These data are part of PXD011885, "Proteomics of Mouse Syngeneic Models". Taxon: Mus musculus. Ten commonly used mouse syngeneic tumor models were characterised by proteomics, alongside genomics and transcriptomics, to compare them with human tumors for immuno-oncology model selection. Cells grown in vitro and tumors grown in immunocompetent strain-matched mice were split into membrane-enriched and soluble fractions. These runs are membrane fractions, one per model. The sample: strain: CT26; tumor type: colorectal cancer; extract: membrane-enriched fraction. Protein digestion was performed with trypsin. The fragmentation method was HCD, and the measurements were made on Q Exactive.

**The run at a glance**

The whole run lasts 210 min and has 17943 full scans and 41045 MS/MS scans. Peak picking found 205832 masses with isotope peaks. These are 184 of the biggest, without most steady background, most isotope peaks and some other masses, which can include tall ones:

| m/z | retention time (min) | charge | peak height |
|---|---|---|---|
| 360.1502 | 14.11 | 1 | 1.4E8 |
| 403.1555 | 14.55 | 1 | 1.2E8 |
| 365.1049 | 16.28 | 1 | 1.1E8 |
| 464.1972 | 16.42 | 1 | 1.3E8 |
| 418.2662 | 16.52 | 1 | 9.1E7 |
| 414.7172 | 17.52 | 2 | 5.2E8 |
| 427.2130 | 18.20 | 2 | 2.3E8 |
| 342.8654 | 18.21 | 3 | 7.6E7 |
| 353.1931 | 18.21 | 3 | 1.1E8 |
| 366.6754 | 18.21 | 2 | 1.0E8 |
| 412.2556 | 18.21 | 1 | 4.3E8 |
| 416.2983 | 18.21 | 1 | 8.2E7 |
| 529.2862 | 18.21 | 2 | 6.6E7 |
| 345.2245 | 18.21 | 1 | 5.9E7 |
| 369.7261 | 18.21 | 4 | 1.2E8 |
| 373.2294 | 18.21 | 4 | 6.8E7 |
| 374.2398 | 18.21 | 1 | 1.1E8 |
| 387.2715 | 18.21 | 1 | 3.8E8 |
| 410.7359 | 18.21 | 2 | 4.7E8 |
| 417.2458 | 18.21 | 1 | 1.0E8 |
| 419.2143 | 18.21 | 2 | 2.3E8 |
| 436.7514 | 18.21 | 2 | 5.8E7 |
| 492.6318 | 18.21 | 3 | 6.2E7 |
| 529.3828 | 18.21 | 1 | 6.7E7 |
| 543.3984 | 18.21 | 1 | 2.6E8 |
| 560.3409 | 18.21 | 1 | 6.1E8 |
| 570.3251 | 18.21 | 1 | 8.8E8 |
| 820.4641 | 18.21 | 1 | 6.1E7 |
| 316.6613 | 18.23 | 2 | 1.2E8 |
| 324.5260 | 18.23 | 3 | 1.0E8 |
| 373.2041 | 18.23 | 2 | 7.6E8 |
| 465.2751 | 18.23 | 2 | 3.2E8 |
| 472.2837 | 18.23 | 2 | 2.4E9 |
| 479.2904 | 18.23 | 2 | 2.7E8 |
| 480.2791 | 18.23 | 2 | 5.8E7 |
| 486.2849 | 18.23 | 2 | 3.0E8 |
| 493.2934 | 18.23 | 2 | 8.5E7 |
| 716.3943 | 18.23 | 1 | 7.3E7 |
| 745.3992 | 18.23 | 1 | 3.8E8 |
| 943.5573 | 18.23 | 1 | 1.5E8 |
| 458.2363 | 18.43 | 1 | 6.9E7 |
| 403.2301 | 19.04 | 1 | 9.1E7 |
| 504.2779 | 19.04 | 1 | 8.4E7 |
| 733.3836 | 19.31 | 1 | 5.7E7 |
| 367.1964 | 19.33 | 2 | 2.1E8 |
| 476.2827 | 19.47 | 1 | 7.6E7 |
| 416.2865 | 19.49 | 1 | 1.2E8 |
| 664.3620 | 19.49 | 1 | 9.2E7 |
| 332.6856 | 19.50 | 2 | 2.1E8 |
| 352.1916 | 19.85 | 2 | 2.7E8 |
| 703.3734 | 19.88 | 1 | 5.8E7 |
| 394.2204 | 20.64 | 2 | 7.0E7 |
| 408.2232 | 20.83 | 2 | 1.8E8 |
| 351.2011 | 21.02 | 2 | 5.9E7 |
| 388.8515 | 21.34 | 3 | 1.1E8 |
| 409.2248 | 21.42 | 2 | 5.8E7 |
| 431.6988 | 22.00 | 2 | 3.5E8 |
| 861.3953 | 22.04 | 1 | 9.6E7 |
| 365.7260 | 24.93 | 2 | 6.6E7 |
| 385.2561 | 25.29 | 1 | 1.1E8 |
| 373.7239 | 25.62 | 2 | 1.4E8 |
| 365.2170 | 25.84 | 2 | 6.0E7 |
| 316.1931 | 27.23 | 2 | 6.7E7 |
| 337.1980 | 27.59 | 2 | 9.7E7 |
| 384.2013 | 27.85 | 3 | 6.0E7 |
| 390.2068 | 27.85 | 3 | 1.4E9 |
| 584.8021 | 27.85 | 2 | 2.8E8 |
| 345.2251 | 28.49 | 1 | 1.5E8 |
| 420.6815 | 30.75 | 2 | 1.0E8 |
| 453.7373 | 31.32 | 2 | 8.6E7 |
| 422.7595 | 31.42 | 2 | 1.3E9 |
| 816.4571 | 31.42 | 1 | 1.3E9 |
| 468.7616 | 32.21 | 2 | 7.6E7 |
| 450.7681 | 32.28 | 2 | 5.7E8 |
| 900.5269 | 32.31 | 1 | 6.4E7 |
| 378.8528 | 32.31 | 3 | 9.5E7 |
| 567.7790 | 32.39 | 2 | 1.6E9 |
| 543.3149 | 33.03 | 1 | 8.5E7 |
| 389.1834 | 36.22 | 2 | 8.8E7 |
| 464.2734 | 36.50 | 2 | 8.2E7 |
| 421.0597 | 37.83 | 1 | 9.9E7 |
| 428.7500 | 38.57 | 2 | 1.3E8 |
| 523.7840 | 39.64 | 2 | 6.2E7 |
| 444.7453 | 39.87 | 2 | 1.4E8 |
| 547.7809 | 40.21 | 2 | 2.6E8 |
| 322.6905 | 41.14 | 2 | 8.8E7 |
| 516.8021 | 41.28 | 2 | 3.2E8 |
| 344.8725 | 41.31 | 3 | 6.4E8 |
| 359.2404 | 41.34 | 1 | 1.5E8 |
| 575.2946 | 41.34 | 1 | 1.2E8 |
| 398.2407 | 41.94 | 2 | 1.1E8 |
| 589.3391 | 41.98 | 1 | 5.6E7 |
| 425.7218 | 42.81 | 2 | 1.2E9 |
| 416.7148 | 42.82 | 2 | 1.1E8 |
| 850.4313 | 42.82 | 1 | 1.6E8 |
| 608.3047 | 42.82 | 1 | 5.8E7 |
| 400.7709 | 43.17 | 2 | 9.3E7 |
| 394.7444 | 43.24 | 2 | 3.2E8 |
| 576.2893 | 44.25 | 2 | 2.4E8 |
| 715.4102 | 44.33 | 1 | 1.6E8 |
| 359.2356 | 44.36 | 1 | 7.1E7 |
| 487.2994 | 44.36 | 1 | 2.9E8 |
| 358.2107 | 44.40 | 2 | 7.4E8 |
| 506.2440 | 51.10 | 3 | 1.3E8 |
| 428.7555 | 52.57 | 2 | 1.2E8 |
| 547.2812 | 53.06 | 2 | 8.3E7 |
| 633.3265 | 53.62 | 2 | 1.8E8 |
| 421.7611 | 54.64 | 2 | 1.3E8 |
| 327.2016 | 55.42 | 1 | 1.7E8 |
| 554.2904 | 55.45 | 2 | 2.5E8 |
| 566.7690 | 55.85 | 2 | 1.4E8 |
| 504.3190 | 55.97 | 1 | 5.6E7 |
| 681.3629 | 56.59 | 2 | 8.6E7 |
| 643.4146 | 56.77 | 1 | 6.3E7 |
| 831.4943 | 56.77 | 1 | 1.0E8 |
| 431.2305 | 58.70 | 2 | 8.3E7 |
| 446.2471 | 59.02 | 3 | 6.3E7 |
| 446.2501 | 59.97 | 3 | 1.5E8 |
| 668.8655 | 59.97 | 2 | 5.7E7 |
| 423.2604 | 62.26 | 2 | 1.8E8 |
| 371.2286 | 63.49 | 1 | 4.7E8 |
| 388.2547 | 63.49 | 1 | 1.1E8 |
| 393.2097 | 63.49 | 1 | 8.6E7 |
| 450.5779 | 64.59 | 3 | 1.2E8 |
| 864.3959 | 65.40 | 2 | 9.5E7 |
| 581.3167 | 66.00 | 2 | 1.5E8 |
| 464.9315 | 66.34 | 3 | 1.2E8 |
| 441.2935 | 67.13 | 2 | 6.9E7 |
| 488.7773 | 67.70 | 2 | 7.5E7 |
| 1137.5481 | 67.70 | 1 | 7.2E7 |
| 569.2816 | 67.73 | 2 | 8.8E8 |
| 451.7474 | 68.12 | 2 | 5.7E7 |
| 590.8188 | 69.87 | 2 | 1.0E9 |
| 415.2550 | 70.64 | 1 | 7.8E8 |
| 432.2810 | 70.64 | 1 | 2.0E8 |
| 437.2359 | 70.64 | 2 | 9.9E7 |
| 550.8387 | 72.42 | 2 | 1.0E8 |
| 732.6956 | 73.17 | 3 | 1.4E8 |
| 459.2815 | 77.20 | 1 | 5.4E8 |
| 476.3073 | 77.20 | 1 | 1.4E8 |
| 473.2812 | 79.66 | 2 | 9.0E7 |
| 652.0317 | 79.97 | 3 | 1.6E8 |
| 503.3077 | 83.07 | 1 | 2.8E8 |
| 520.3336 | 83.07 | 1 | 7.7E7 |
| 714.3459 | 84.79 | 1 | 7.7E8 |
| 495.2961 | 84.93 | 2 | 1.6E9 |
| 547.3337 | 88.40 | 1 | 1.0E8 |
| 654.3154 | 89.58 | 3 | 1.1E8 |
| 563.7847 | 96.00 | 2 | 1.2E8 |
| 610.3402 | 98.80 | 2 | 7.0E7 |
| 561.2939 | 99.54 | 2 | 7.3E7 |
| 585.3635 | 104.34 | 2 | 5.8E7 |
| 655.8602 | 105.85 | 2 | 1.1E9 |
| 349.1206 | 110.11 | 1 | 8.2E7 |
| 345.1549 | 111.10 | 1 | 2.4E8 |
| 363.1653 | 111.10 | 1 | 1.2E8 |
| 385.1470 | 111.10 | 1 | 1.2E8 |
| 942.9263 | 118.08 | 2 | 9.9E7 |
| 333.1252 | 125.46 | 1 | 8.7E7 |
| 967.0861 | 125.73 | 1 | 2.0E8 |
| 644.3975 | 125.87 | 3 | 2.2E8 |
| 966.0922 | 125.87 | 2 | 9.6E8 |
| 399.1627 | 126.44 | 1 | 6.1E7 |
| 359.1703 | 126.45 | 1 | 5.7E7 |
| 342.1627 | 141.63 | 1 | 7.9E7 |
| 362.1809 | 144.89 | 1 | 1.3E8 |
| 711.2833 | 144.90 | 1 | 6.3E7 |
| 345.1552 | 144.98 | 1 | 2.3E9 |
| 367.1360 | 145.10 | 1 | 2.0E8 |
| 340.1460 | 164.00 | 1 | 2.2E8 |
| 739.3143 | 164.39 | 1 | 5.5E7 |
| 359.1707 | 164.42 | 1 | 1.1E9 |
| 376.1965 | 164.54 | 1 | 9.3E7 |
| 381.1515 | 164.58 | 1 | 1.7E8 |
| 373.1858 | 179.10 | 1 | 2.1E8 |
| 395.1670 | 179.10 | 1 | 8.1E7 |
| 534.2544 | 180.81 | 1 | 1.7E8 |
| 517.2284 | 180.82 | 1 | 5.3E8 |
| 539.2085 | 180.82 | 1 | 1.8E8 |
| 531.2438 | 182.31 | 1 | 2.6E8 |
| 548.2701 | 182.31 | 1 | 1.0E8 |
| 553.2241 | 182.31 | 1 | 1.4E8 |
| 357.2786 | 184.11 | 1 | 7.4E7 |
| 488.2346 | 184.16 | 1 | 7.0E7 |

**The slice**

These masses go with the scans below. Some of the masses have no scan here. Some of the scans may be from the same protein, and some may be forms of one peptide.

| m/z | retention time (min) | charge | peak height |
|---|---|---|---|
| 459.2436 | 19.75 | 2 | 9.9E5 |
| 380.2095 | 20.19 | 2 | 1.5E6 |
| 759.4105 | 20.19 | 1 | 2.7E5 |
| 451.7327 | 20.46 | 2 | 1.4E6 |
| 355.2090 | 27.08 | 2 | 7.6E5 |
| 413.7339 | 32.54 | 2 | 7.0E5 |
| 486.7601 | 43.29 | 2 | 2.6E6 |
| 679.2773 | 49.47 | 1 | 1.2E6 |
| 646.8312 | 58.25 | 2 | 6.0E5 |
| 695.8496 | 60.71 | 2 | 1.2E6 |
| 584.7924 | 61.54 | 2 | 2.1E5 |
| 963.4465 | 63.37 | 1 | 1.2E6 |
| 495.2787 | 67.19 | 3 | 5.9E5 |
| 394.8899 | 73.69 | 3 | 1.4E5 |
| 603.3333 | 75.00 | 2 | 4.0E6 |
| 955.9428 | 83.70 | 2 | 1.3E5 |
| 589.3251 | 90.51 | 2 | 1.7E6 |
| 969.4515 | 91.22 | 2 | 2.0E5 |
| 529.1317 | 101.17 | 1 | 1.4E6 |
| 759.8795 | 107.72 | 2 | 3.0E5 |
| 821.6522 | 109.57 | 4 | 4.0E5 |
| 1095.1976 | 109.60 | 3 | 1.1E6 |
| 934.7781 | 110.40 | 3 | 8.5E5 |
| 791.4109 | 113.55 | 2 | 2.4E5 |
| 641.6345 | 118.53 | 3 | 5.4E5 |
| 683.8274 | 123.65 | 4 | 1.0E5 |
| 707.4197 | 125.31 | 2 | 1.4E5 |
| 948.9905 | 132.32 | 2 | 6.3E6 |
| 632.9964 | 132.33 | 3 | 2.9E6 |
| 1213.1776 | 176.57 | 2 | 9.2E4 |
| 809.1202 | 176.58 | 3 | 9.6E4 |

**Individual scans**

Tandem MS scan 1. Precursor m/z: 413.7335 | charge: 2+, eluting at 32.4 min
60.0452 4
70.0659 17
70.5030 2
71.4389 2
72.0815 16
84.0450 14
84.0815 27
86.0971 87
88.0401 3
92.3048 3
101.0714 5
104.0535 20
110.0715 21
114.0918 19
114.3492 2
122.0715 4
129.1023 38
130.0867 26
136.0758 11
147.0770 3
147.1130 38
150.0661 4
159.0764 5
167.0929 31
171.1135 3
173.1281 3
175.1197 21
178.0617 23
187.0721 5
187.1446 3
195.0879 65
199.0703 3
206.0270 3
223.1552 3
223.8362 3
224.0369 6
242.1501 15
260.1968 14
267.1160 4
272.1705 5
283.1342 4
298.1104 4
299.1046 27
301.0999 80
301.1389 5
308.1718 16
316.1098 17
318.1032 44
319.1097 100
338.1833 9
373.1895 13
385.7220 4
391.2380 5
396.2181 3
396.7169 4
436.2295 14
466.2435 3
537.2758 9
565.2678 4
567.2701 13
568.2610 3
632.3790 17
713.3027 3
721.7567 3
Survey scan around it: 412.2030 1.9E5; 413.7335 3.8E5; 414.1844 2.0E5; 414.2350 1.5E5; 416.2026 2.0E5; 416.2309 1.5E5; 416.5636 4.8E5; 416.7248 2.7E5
Best candidate: GHLQMLK [0.98]
Source protein: MKI67 FHA domain-interacting nucleolar phosphoprotein (Nifk, Q91VE6)
Annotated peaks: 86.0971 imm L/I, 195.0879 b2, 147.1130 y1, 129.1023 y1-H2O, 167.0929 a2, 84.0815 imm K-NH3, 130.0867 y1-NH3, 110.0715 imm H, 104.0535 imm M, 632.3790 y5, 308.1718 b3, 436.2295 b4, 260.1968 y2, 84.0450 imm Q-NH3, 567.2701 b5, 373.1895 internal-LQM, 101.0714 imm Q, 391.2380 y3

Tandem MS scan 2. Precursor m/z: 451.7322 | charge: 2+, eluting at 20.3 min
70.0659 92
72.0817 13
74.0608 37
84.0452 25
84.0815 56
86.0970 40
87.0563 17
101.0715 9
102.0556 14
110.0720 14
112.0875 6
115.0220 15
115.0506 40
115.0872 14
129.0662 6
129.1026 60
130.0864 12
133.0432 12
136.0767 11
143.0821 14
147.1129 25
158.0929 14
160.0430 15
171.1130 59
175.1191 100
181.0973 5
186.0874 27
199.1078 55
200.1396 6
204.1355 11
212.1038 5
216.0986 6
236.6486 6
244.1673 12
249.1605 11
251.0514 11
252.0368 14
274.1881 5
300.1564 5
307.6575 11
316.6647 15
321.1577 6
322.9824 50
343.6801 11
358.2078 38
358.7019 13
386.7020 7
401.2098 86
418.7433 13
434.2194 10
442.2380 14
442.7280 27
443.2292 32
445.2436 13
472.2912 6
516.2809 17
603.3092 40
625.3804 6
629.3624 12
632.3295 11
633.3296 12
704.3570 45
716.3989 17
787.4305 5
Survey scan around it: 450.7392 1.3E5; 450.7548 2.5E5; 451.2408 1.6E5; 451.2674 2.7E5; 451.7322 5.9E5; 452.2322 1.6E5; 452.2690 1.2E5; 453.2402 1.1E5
Best candidate: TPTSASPGGK [0.99]
Source protein: MKI67 FHA domain-interacting nucleolar phosphoprotein (Nifk, Q91VE6)
Annotated peaks: 70.0659 imm P, 401.2098 y9 2+, 129.1026 y1-H2O, 171.1130 a2, 84.0815 imm K-NH3, 199.1078 b2, 704.3570 y8, 115.0506 internal-GG, 603.3092 y7, 358.2078 y4, 74.0608 a1, 442.7280 parent-H2O 2+, 147.1129 y1, 516.2809 y6, 87.0563 internal-GG-CO, 445.2436 y5, 130.0864 y1-NH3, 343.6801 y8-H2O 2+, 204.1355 y2, 181.0973 b2-H2O, 300.1564 b3, 212.1038 internal-PGG

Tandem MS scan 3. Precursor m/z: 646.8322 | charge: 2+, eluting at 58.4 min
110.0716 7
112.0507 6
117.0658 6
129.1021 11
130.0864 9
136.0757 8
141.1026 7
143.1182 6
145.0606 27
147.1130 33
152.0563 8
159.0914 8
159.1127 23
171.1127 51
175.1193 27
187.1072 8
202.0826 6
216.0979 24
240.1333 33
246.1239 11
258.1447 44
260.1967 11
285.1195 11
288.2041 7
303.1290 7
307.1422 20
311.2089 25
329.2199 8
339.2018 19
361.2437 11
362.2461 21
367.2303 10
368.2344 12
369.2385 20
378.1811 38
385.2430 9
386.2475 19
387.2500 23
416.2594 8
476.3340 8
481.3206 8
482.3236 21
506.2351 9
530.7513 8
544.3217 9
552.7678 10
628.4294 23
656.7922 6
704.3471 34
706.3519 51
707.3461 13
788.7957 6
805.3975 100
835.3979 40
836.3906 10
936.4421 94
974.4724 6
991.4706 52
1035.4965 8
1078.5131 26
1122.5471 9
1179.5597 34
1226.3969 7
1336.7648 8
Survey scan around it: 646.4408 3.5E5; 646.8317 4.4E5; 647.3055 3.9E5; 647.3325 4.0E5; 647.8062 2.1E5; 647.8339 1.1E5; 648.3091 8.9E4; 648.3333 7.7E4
Best candidate: IGSVTESLQAC[+57.0215]K [0.65] or IGSVTESIQAC[+57.0215]K [0.35]
I/L variants: identical fragment masses.
Source protein: Alpha-enolase (Eno1, P17182) (or a close relative)
Annotated peaks for the first candidate: 936.4421 y8, 171.1127 b2, 706.3519 y6, 258.1447 b3, 835.3979 y7, 378.1811 y3, 1179.5597 y11, 147.1130 y1, 240.1333 b3-H2O, 145.0606 internal-GS, 159.1127 internal-SV-CO, 307.1422 y2, 339.2018 b4-H2O, 129.1021 y1-H2O, 552.7678 y10-H2O 2+, 130.0864 y1-NH3, 506.2351 y4, 1122.5471 y10, 187.1072 internal-SV, 1035.4965 y9, 143.1182 a2, 117.0658 internal-GS-CO

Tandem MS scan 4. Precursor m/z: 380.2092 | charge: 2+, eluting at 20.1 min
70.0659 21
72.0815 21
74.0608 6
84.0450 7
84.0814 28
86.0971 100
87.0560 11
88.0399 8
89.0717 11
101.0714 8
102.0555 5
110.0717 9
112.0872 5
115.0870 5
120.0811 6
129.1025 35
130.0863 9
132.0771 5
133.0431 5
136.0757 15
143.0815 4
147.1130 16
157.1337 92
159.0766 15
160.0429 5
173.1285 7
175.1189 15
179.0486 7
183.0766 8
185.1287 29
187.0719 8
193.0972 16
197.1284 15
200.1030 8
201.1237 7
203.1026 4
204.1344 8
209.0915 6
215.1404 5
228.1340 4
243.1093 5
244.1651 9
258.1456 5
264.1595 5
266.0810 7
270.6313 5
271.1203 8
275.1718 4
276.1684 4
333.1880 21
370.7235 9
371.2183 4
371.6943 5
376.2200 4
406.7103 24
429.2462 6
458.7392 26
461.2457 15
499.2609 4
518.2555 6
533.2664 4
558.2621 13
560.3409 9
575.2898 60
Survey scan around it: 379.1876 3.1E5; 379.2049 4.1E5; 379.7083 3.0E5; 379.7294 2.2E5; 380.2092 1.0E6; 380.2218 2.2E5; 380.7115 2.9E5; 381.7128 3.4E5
Best candidate: ALNQGTR [0.99]
Source protein: CDP-diacylglycerol--inositol 3-phosphatidyltransferase (Cdipt, Q8VDP6)
Annotated peaks: 86.0971 imm L/I, 157.1337 a2, 575.2898 y5, 185.1287 b2, 333.1880 y3, 461.2457 y4, 159.0766 internal-GT, 175.1189 y1, 558.2621 y5-NH3, 87.0560 imm N, 101.0714 imm Q, 84.0450 imm Q-NH3, 74.0608 imm T, 243.1093 internal-NQ, 112.0872 imm R-NH3, 371.6943 parent-NH3 2+, 228.1340 internal-LN, 276.1684 y2

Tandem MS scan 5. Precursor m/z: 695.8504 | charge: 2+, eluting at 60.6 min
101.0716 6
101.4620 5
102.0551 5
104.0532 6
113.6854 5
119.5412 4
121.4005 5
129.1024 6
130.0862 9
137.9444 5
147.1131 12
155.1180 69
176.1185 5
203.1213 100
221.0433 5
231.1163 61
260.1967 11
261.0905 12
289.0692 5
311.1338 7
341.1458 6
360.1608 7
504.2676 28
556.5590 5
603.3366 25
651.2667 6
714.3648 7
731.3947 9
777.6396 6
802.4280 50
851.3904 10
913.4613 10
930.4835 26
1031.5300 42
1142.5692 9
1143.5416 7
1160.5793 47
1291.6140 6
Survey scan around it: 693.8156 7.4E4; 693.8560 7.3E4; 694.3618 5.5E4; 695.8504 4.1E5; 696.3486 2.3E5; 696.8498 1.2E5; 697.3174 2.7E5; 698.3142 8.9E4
Best candidate: VMETQAQVDELK [0.99]
Source protein: Vesicle-associated membrane protein 7 (Vamp7, P70280)
Annotated peaks: 203.1213 a2, 231.1163 b2, 802.4280 y7, 1160.5793 y10, 1031.5300 y9, 504.2676 y4, 930.4835 y8, 603.3366 y5, 261.0905 internal-ME, 147.1131 y1, 260.1967 y2, 913.4613 y8-NH3, 731.3947 y6, 130.0862 y1-NH3, 1142.5692 y10-H2O, 1143.5416 y10-NH3, 360.1608 b3, 714.3648 y6-NH3, 101.0716 imm Q, 129.1024 y1-H2O, 104.0532 imm M, 1291.6140 y11, 102.0551 imm E

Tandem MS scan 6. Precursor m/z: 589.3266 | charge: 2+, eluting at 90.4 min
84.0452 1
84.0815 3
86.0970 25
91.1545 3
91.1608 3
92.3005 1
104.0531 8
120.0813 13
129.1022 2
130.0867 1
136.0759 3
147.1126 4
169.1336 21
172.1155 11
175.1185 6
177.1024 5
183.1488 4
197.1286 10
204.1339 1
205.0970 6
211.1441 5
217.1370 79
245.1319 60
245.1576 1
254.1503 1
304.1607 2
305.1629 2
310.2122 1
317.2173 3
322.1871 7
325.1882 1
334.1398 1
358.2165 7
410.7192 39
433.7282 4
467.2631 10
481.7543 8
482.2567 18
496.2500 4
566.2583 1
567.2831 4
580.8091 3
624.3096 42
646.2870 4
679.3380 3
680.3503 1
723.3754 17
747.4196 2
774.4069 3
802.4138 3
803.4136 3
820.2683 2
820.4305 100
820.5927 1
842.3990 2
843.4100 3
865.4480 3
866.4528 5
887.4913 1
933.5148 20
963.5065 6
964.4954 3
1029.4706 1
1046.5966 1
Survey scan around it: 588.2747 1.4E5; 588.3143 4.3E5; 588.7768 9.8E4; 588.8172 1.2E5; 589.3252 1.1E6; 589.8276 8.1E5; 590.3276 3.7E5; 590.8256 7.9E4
Best candidate: MILPVGASSFR [0.99]
Source protein: Alpha-enolase (Eno1, P17182)
Annotated peaks: 820.4305 y8, 217.1370 a2, 245.1319 b2, 624.3096 y6, 410.7192 y8 2+, 86.0970 imm L/I, 169.1336 internal-PV-CO, 933.5148 y9, 723.3754 y7, 120.0813 imm F, 197.1286 internal-PV, 467.2631 y9 2+, 104.0531 imm M, 358.2165 b3, 322.1871 y2, 175.1185 y1, 211.1441 internal-LP, 496.2500 y4, 183.1488 internal-LP-CO, 567.2831 y5, 580.8091 parent-NH3 2+, 802.4138 y8-H2O, 305.1629 y2-NH3, 254.1503 internal-PVG, 325.1882 internal-PVGA, 1046.5966 y10, 310.2122 internal-LPV

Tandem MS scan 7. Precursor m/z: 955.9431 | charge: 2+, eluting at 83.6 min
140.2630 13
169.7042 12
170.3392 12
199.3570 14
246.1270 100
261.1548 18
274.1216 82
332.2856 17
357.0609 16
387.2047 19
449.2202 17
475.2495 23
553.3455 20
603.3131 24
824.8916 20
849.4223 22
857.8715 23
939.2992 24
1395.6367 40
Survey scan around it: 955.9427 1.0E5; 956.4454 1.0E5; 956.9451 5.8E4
Best candidate: C[+57.0215]ILEGNNC[+57.0215]TFVQDVNK [0.90]
Source protein: Poly(A) RNA polymerase, mitochondrial (Mtpap, Q9D0D3)
Annotated peaks: 246.1270 a2, 274.1216 b2, 1395.6367 y12, 603.3131 y5, 475.2495 y4, 387.2047 b3, 261.1548 y2

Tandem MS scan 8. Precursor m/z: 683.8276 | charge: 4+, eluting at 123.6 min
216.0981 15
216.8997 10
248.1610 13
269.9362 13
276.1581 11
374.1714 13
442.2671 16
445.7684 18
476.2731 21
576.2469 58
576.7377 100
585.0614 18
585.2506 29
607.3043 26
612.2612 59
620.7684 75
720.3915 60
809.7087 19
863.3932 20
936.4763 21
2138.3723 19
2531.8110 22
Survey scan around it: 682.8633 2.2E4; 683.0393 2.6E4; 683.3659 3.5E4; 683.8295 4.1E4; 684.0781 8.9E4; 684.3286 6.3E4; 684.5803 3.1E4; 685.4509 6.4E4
Best candidate: QYSHHSSVQDAISQLDSELMDITK [0.90]
Source protein: Nuclear pore complex protein Nup155 (Nup155, Q99P88)
Annotated peaks: 576.7377 b10-NH3 2+, 620.7684 b11 2+, 720.3915 y6, 612.2612 b11-NH3 2+, 576.2469 b10-H2O 2+, 585.2506 b10 2+, 607.3043 y5, 936.4763 y8, 476.2731 y4, 442.2671 internal-ISQL, 216.0981 internal-SQ, 374.1714 internal-ELM, 248.1610 y2

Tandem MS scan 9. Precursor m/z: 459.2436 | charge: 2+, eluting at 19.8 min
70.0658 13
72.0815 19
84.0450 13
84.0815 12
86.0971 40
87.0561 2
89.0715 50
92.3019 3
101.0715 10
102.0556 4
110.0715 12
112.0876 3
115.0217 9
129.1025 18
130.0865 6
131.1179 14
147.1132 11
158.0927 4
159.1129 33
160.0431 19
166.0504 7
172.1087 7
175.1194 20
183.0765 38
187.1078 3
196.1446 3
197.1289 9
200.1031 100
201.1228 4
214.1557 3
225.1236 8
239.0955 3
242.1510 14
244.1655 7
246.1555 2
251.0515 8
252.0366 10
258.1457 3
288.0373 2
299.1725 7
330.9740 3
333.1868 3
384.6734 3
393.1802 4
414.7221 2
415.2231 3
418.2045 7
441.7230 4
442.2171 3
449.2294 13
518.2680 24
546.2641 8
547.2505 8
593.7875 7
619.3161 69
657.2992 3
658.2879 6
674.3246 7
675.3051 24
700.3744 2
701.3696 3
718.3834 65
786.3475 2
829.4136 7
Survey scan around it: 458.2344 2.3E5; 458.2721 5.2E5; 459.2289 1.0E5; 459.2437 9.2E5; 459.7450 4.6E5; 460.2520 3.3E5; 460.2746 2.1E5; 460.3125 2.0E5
Best candidate: AQVTGQSAR [0.99]
Source protein: Glycine--tRNA ligase (Gars1, Q9CZD3)
Annotated peaks: 200.1031 b2, 619.3161 y6, 718.3834 y7, 183.0765 b2-NH3, 518.2680 y5, 175.1194 y1, 72.0815 imm V, 84.0450 imm Q-NH3, 101.0715 imm Q, 829.4136 y8-NH3, 172.1087 a2, 299.1725 b3, 201.1228 internal-VT, 158.0927 y1-NH3, 258.1457 internal-VTG, 333.1868 y3, 112.0876 imm R-NH3, 414.7221 y8-H2O 2+, 700.3744 y7-H2O, 246.1555 y2

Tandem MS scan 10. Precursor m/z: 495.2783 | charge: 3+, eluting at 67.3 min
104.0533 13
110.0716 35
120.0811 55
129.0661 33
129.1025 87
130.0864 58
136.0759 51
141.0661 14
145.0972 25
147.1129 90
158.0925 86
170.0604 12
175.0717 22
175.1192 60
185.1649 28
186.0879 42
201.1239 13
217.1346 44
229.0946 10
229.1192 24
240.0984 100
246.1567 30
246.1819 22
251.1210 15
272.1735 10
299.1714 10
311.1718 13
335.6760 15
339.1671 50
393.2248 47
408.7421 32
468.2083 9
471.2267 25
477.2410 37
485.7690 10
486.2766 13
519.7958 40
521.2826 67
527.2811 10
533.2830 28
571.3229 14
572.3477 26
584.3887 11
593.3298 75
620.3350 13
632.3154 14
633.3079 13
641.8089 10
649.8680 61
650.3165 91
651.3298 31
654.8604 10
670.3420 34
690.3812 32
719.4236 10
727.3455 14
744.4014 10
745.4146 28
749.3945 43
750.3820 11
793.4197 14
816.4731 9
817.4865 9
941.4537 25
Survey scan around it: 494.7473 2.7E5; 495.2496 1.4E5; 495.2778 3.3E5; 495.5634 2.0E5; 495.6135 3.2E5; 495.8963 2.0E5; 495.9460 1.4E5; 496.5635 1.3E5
Best candidate: NALFHRPSFPAVK [0.99]
Source protein: MKI67 FHA domain-interacting nucleolar phosphoprotein (Nifk, Q91VE6)
Annotated peaks: 147.1129 y1, 129.1025 y1-H2O, 158.0925 a2, 593.3298 y10 2+, 649.8680 y11 2+, 130.0864 y1-NH3, 120.0811 imm F, 186.0879 b2, 519.7958 y9 2+, 110.0716 imm H, 246.1819 y2, 299.1714 b3

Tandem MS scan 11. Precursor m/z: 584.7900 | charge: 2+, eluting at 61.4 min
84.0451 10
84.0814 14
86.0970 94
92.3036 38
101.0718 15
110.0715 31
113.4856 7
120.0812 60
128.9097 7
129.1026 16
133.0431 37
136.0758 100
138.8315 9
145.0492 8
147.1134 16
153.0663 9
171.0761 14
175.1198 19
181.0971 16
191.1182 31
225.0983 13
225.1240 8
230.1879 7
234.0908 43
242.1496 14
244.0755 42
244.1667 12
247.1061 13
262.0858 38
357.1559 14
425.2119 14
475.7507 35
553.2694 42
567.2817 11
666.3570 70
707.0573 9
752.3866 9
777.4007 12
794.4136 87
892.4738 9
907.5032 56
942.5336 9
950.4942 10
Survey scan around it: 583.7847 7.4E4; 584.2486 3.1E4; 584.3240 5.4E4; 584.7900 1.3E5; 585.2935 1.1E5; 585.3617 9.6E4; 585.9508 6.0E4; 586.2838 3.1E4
Best candidate: C[+57.0215]TIQLQSYR [0.90]
Source protein: Probable proton-coupled zinc antiporter SLC30A4 (Slc30a4, O35149)
Annotated peaks: 136.0758 imm Y, 86.0970 imm L/I, 794.4136 y6, 666.3570 y5, 907.5032 y7, 234.0908 a2, 244.0755 b2-H2O, 553.2694 y4, 262.0858 b2, 133.0431 a1, 175.1198 y1, 101.0718 imm Q, 242.1496 internal-IQ, 425.2119 y3, 357.1559 b3-H2O, 777.4007 y6-NH3, 84.0451 imm Q-NH3

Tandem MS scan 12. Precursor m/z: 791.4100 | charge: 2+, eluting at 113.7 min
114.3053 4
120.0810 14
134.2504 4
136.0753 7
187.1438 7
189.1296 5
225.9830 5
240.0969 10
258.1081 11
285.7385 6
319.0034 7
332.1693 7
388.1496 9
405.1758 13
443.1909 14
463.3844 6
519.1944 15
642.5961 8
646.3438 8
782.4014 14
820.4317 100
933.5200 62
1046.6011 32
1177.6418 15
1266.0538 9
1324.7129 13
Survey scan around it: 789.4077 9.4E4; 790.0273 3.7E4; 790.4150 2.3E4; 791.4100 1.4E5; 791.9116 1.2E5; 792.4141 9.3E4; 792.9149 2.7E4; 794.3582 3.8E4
Against scan 6, the neutral mass is about 404.17 Da heavier. Shared peaks include that scan's y8, y9 and y10.
Best candidate: QEFMILPVGASSFR [0.90]
Source protein: Alpha-enolase (Eno1, P17182)
Annotated peaks: 820.4317 y8, 933.5200 y9, 1046.6011 y10, 1177.6418 y11, 519.1944 b4-NH3, 782.4014 parent-H2O 2+, 120.0810 imm F, 1324.7129 y12, 405.1758 b3, 258.1081 b2, 240.0969 b2-H2O, 388.1496 b3-NH3

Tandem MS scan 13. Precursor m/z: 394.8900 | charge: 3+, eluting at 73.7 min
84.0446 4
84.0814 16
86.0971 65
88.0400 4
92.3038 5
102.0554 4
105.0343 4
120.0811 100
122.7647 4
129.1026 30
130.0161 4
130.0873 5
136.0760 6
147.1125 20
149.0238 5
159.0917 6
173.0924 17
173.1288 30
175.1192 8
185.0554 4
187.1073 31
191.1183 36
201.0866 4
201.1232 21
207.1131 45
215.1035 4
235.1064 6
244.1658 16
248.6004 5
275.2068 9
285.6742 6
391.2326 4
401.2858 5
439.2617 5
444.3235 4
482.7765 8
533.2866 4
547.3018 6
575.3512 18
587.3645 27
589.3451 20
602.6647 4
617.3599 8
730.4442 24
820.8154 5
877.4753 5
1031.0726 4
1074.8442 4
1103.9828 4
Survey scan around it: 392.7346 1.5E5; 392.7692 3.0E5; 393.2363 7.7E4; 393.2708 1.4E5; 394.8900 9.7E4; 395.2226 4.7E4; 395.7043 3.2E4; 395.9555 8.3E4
Best candidate: AFSFLNEVKK [0.99]
Source protein: Vesicle-associated membrane protein 7 (Vamp7, P70280)
Annotated peaks: 120.0811 imm F, 86.0971 imm L/I, 207.1131 internal-FS-CO, 191.1183 a2, 129.1026 y1-H2O, 730.4442 y6, 147.1125 y1, 84.0814 imm K-NH3, 275.2068 y2, 617.3599 y5, 482.7765 y8 2+, 235.1064 internal-FS, 547.3018 y9-H2O 2+, 439.2617 y7 2+, 130.0873 y1-NH3, 84.0446 imm E-H2O, 102.0554 imm E

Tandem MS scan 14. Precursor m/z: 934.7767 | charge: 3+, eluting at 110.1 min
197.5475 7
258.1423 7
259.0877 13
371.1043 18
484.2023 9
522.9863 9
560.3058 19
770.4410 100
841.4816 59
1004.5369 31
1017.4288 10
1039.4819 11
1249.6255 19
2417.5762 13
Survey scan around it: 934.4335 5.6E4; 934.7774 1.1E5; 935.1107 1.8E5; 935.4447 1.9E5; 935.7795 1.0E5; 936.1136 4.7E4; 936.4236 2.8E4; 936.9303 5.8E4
Best candidate: VEGDTC[+57.0215]SLNEFSITGSTYAPIGEVQK [0.60]
Source protein: Sarcoplasmic/endoplasmic reticulum calcium ATPase 2 (Atp2a2, O55143), if the peptide is right
Annotated peaks: 770.4410 y7, 841.4816 y8, 1004.5369 y9, 1249.6255 y12, 560.3058 y5, 484.2023 b5-H2O, 258.1423 a3

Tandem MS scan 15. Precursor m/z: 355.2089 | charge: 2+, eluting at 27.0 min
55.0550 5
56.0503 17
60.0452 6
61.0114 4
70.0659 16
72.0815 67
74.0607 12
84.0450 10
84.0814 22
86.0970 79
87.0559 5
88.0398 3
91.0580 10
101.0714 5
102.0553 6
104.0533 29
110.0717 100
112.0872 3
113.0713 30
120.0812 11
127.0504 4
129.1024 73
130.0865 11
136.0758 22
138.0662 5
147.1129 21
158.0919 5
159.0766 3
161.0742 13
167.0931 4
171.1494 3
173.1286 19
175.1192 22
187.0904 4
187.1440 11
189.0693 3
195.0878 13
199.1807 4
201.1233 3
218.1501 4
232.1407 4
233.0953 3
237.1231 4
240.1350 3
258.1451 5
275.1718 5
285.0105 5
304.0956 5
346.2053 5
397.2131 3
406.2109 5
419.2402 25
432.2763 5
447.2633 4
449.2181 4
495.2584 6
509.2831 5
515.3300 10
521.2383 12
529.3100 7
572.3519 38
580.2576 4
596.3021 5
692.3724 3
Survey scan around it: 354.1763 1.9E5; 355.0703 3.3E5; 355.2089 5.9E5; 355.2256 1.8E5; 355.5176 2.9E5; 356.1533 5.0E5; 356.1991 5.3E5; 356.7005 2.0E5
Best candidate: HGGLLGR [0.95]
Source protein: Squalene monooxygenase (Sqle, P52019)
Annotated peaks: 110.0717 imm H, 86.0970 imm L/I, 572.3519 y6, 175.1192 y1, 195.0878 b2, 515.3300 y5, 158.0919 y1-NH3, 346.2053 parent-H2O 2+, 167.0931 a2, 232.1407 y2, 112.0872 imm R-NH3

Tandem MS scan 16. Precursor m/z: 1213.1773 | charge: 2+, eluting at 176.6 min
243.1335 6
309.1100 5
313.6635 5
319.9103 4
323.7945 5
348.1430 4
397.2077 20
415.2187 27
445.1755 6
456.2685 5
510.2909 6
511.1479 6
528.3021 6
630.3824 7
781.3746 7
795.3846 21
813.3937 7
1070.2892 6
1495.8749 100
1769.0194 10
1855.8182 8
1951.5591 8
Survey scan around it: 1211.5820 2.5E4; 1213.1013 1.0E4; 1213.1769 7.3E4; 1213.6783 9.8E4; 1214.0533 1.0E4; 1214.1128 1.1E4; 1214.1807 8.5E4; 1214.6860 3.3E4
Best candidate: EITAIESSVPVQLLESVLQELK [0.90]
Source protein: Nuclear pore complex protein Nup155 (Nup155, Q99P88)
Annotated peaks: 1495.8749 y13, 415.2187 b4, 397.2077 b4-H2O, 1769.0194 y16, 813.3937 b8-H2O, 630.3824 y5, 528.3021 b5, 243.1335 b2, 510.2909 b5-H2O

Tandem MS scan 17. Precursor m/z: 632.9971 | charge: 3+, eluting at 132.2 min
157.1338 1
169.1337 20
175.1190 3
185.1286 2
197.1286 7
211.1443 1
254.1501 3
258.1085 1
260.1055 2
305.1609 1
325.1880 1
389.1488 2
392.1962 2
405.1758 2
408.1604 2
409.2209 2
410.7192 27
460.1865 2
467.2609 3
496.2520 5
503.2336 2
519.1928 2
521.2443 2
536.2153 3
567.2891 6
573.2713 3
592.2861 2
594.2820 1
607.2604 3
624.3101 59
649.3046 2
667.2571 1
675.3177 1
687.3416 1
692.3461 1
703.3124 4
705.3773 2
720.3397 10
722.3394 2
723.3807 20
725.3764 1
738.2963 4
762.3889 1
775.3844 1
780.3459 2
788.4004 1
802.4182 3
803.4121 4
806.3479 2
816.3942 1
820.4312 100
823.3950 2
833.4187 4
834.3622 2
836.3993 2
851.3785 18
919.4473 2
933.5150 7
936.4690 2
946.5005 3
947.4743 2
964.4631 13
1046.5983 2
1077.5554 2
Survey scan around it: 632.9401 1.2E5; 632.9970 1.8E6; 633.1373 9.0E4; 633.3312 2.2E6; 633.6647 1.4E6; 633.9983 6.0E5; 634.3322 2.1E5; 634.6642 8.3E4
Against scan 12, the neutral mass is about 315.16 Da heavier. Shared peaks include that scan's y8, y9 and y10. Shifted by that mass: that scan's b2 to 573.2713 (b5 here), b3 to 720.3397 (b6 here).
Best candidate: LAMQEFMILPVGASSFR [0.99]
Source protein: Alpha-enolase (Eno1, P17182)
Annotated peaks: 820.4312 y8, 624.3101 y6, 410.7192 y8 2+, 723.3807 y7, 169.1337 internal-PV-CO, 851.3785 b7, 964.4631 b8, 720.3397 b6, 197.1286 internal-PV, 933.5150 y9, 567.2891 y5, 496.2520 y4, 803.4121 y8-NH3, 703.3124 b6-NH3, 467.2609 y9 2+, 254.1501 internal-PVG, 802.4182 y8-H2O, 536.2153 internal-MQEF, 175.1190 y1, 573.2713 b5, 408.1604 internal-EFM, 405.1758 internal-QEF, 392.1962 y3-NH3, 1077.5554 b9, 521.2443 internal-EFMI, 389.1488 internal-MQE, 260.1055 internal-MQ, 409.2209 y3, 1046.5983 y10, 185.1286 b2, 460.1865 internal-AMQE, 936.4690 a8, 258.1085 internal-QE, 692.3461 a6, 211.1443 internal-LP, 305.1609 y2-NH3, 325.1880 internal-PVGA, 157.1338 a2

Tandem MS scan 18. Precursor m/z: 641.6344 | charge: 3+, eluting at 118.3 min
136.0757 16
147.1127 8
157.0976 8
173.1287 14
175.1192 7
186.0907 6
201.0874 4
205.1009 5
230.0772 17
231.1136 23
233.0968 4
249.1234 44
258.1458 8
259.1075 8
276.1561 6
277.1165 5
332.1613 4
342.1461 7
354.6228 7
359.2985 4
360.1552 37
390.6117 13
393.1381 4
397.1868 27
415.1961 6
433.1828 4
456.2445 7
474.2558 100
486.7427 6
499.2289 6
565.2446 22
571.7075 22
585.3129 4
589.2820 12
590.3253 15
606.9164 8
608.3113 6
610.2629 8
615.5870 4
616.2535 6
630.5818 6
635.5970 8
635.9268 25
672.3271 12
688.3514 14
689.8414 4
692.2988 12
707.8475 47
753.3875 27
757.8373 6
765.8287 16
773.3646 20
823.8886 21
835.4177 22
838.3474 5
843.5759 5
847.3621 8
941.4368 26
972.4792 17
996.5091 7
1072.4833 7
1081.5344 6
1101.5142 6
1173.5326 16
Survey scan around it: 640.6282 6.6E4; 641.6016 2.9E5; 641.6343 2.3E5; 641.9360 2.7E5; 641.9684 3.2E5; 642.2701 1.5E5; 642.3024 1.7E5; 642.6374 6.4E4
Best candidate: EFTMAEIEHFVDPTEK [0.99]
Source protein: Glycine--tRNA ligase (Gars1, Q9CZD3)
Annotated peaks: 474.2558 y4, 707.8475 y12 2+, 249.1234 a2, 360.1552 b3-H2O, 835.4177 y7, 823.8886 y14 2+, 773.3646 y13 2+, 972.4792 y8, 688.3514 y6, 672.3271 y11 2+, 589.2820 y5, 259.1075 b2-H2O, 258.1458 y2-H2O, 147.1127 y1, 456.2445 y4-H2O, 499.2289 internal-HFVD, 276.1561 y2, 486.7427 y8 2+, 1101.5142 y9, 205.1009 internal-TM-CO, 277.1165 b2, 201.0874 internal-AE, 233.0968 internal-TM

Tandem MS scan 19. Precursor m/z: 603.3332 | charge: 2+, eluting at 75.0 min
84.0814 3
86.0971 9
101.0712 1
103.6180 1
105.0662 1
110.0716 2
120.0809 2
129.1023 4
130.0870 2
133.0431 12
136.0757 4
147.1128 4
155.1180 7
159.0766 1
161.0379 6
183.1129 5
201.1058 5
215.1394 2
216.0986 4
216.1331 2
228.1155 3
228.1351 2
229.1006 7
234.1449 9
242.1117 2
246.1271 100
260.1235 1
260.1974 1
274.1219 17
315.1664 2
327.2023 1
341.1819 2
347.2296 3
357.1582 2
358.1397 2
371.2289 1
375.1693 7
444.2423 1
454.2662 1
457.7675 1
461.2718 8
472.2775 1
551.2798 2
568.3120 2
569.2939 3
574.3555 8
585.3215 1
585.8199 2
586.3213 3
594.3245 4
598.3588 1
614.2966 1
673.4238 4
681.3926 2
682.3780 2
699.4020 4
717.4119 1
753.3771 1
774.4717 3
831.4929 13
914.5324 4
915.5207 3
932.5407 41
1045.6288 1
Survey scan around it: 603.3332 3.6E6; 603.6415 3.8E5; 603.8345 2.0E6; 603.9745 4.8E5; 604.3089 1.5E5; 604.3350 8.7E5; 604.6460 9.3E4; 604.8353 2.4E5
Best candidate: C[+57.0215]ITGTVLNISK [0.99]
Source protein: Ribosomal L1 domain-containing protein 1 (Rsl1d1, Q8BVY0)
Annotated peaks: 246.1271 a2, 932.5407 y9, 274.1219 b2, 831.4929 y8, 133.0431 a1, 86.0971 imm L/I, 234.1449 y2, 461.2718 y4, 574.3555 y5, 375.1693 b3, 673.4238 y6, 147.1128 y1, 129.1023 y1-H2O, 594.3245 parent-H2O 2+, 914.5324 y9-H2O, 774.4717 y7, 84.0814 imm K-NH3, 915.5207 y9-NH3, 347.2296 y3, 228.1351 internal-LN, 315.1664 internal-NIS, 130.0870 y1-NH3, 215.1394 internal-IT, 357.1582 b3-H2O, 216.1331 y2-H2O, 242.1117 internal-TGT-H2O, 260.1235 internal-TGT, 614.2966 b6-H2O, 327.2023 internal-VLN, 371.2289 internal-GTVL, 159.0766 internal-TG, 1045.6288 y10, 444.2423 y4-NH3, 457.7675 y9-H2O 2+

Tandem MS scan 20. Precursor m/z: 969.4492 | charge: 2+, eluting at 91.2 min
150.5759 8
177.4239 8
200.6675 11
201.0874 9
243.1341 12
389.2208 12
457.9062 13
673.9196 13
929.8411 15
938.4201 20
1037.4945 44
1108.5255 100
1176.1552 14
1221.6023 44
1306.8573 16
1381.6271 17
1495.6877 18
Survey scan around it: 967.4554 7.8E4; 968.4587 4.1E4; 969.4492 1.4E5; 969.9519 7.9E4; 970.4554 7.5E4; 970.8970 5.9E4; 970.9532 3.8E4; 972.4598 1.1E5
Best candidate: EALENC[+57.0215]IAVQDFDQASK [0.90]
Source protein: Non-SMC condensin I complex, subunit G (Ncapg, E9PWG6)
Annotated peaks: 1108.5255 y10, 1221.6023 y11, 1037.4945 y9, 938.4201 y8, 1495.6877 y13, 1381.6271 y12, 243.1341 internal-LE, 201.0874 b2

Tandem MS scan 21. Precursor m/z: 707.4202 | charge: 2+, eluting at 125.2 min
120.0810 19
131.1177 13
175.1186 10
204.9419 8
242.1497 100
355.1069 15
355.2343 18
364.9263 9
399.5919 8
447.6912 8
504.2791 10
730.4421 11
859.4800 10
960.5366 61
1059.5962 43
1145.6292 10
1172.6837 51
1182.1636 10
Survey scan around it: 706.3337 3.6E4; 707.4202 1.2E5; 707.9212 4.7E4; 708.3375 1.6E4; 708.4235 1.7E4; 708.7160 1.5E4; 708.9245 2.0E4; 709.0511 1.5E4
Best candidate: IQIVTEIISEIR [0.99]
Source protein: Non-SMC condensin I complex, subunit G (Ncapg, E9PWG6)
Annotated peaks: 242.1497 b2, 960.5366 y8, 1172.6837 y10, 1059.5962 y9, 355.2343 b3, 730.4421 y6, 504.2791 y4, 859.4800 y7, 175.1186 y1

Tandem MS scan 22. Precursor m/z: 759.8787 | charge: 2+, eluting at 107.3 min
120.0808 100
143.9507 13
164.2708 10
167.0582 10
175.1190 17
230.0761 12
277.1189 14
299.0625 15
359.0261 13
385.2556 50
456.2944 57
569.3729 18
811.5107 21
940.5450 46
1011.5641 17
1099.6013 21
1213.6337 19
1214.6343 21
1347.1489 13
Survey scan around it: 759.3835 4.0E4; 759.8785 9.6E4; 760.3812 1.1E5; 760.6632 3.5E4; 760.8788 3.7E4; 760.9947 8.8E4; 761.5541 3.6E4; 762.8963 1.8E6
Best candidate: SSMDSAEELLAPLR [0.99]
Source protein: Glycine--tRNA ligase (Gars1, Q9CZD3)
Annotated peaks: 456.2944 y4, 385.2556 y3, 940.5450 y8, 1214.6343 y11 M+1, 811.5107 y7, 1213.6337 y11, 569.3729 y5, 175.1190 y1, 1011.5641 y9

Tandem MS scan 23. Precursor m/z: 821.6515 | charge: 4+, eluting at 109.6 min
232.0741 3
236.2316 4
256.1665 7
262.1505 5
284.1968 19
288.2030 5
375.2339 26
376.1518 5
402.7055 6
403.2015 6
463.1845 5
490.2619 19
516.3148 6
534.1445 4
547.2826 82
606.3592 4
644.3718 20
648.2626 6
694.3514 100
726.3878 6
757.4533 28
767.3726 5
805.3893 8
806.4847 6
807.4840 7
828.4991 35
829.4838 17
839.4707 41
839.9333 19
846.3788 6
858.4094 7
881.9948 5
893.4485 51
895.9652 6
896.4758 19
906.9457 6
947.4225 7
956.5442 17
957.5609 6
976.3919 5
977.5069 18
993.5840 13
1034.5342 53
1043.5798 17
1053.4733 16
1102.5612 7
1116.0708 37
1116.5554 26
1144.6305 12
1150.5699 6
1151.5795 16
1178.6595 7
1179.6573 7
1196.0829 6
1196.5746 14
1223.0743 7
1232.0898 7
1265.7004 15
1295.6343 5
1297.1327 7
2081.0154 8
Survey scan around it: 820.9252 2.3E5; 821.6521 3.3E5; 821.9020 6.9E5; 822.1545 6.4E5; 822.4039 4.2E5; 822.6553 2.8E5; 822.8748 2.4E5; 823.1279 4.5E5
Best candidate: GVVYLGHLPSTLSESHIYNYC[+57.0215]AQFGDISR [0.90]
Source protein: MKI67 FHA domain-interacting nucleolar phosphoprotein (Nifk, Q91VE6)
Annotated peaks: 694.3514 y6, 547.2826 y5, 1034.5342 b19 2+, 893.4485 y8, 839.4707 b8, 1116.0708 b20 2+, 375.2339 y3, 490.2619 y4, 977.5069 b18 2+, 1053.4733 y9, 1196.5746 b21 2+ M+1, 805.3893 y7-NH3, 1223.0743 y21 2+, 256.1665 b3, 895.9652 b17 2+, 1196.0829 b21 2+, 726.3878 b7, 402.7055 y7-H2O 2+, 403.2015 y7-NH3 2+, 1295.6343 b23 2+, 262.1505 y2, 232.0741 internal-C[+57.0215]A

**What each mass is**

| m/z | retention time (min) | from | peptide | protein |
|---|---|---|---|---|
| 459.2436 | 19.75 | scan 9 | AQVTGQSAR | Gars1 |
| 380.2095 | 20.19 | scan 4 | ALNQGTR | Cdipt |
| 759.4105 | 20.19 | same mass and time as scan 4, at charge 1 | ALNQGTR | Cdipt |
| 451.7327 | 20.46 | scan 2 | TPTSASPGGK | Nifk |
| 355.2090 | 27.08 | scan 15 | HGGLLGR | Sqle |
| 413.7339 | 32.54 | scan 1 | GHLQMLK | Nifk |
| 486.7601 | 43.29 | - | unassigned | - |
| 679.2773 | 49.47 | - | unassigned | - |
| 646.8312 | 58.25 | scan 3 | IGSVTESLQAC[+57.0215]K (I or L uncertain) | Eno1 (or a close relative) |
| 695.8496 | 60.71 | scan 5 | VMETQAQVDELK | Vamp7 |
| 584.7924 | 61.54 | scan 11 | C[+57.0215]TIQLQSYR | Slc30a4 |
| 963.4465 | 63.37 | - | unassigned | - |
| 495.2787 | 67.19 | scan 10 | NALFHRPSFPAVK | Nifk |
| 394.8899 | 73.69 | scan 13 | AFSFLNEVKK | Vamp7 |
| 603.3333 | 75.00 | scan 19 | C[+57.0215]ITGTVLNISK | Rsl1d1 |
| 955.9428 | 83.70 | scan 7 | C[+57.0215]ILEGNNC[+57.0215]TFVQDVNK | Mtpap |
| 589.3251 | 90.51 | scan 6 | MILPVGASSFR | Eno1 |
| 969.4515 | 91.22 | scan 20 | EALENC[+57.0215]IAVQDFDQASK | Ncapg |
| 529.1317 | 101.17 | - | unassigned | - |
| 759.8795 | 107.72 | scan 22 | SSMDSAEELLAPLR | Gars1 |
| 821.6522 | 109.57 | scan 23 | GVVYLGHLPSTLSESHIYNYC[+57.0215]AQFGDISR | Nifk |
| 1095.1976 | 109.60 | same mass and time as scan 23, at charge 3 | GVVYLGHLPSTLSESHIYNYC[+57.0215]AQFGDISR | Nifk |
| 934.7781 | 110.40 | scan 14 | VEGDTC[+57.0215]SLNEFSITGSTYAPIGEVQK (uncertain) | Atp2a2, if the peptide is right |
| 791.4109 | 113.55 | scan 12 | QEFMILPVGASSFR | Eno1 |
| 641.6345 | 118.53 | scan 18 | EFTMAEIEHFVDPTEK | Gars1 |
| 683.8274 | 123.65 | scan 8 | QYSHHSSVQDAISQLDSELMDITK | Nup155 |
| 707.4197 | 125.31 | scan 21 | IQIVTEIISEIR | Ncapg |
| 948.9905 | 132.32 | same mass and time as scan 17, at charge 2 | LAMQEFMILPVGASSFR | Eno1 |
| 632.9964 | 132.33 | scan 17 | LAMQEFMILPVGASSFR | Eno1 |
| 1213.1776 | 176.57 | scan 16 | EITAIESSVPVQLLESVLQELK | Nup155 |
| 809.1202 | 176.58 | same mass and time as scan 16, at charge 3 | EITAIESSVPVQLLESVLQELK | Nup155 |

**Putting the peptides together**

- Scans 1, 2, 10 and 23: 4 peptides of MKI67 FHA domain-interacting nucleolar phosphoprotein (Nifk, Q91VE6). These scans cover residues 47-75, 137-149, 156-162 and 299-308 of its 317 residues.
- Scans 3, 6, 12 and 17: 4 peptides of Alpha-enolase (Eno1, P17182). These scans cover residues 163-179 and 347-358 of its 434 residues. 1 of the peptides could also come from a close relative.
- Scans 5 and 13: 2 peptides of Vesicle-associated membrane protein 7 (Vamp7, P70280). These scans cover residues 75-84 and 126-137 of its 220 residues.
- Scans 8 and 16: 2 peptides of Nuclear pore complex protein Nup155 (Nup155, Q99P88). These scans cover residues 694-715 and 1164-1187 of its 1391 residues.
- Scans 9, 18 and 22: 3 peptides of Glycine--tRNA ligase (Gars1, Q9CZD3). These scans cover residues 45-58, 335-350 and 370-378 of its 729 residues.
- Scans 20 and 21: 2 peptides of Non-SMC condensin I complex, subunit G (Ncapg, E9PWG6). These scans cover residues 459-470 and 502-518 of its 1004 residues.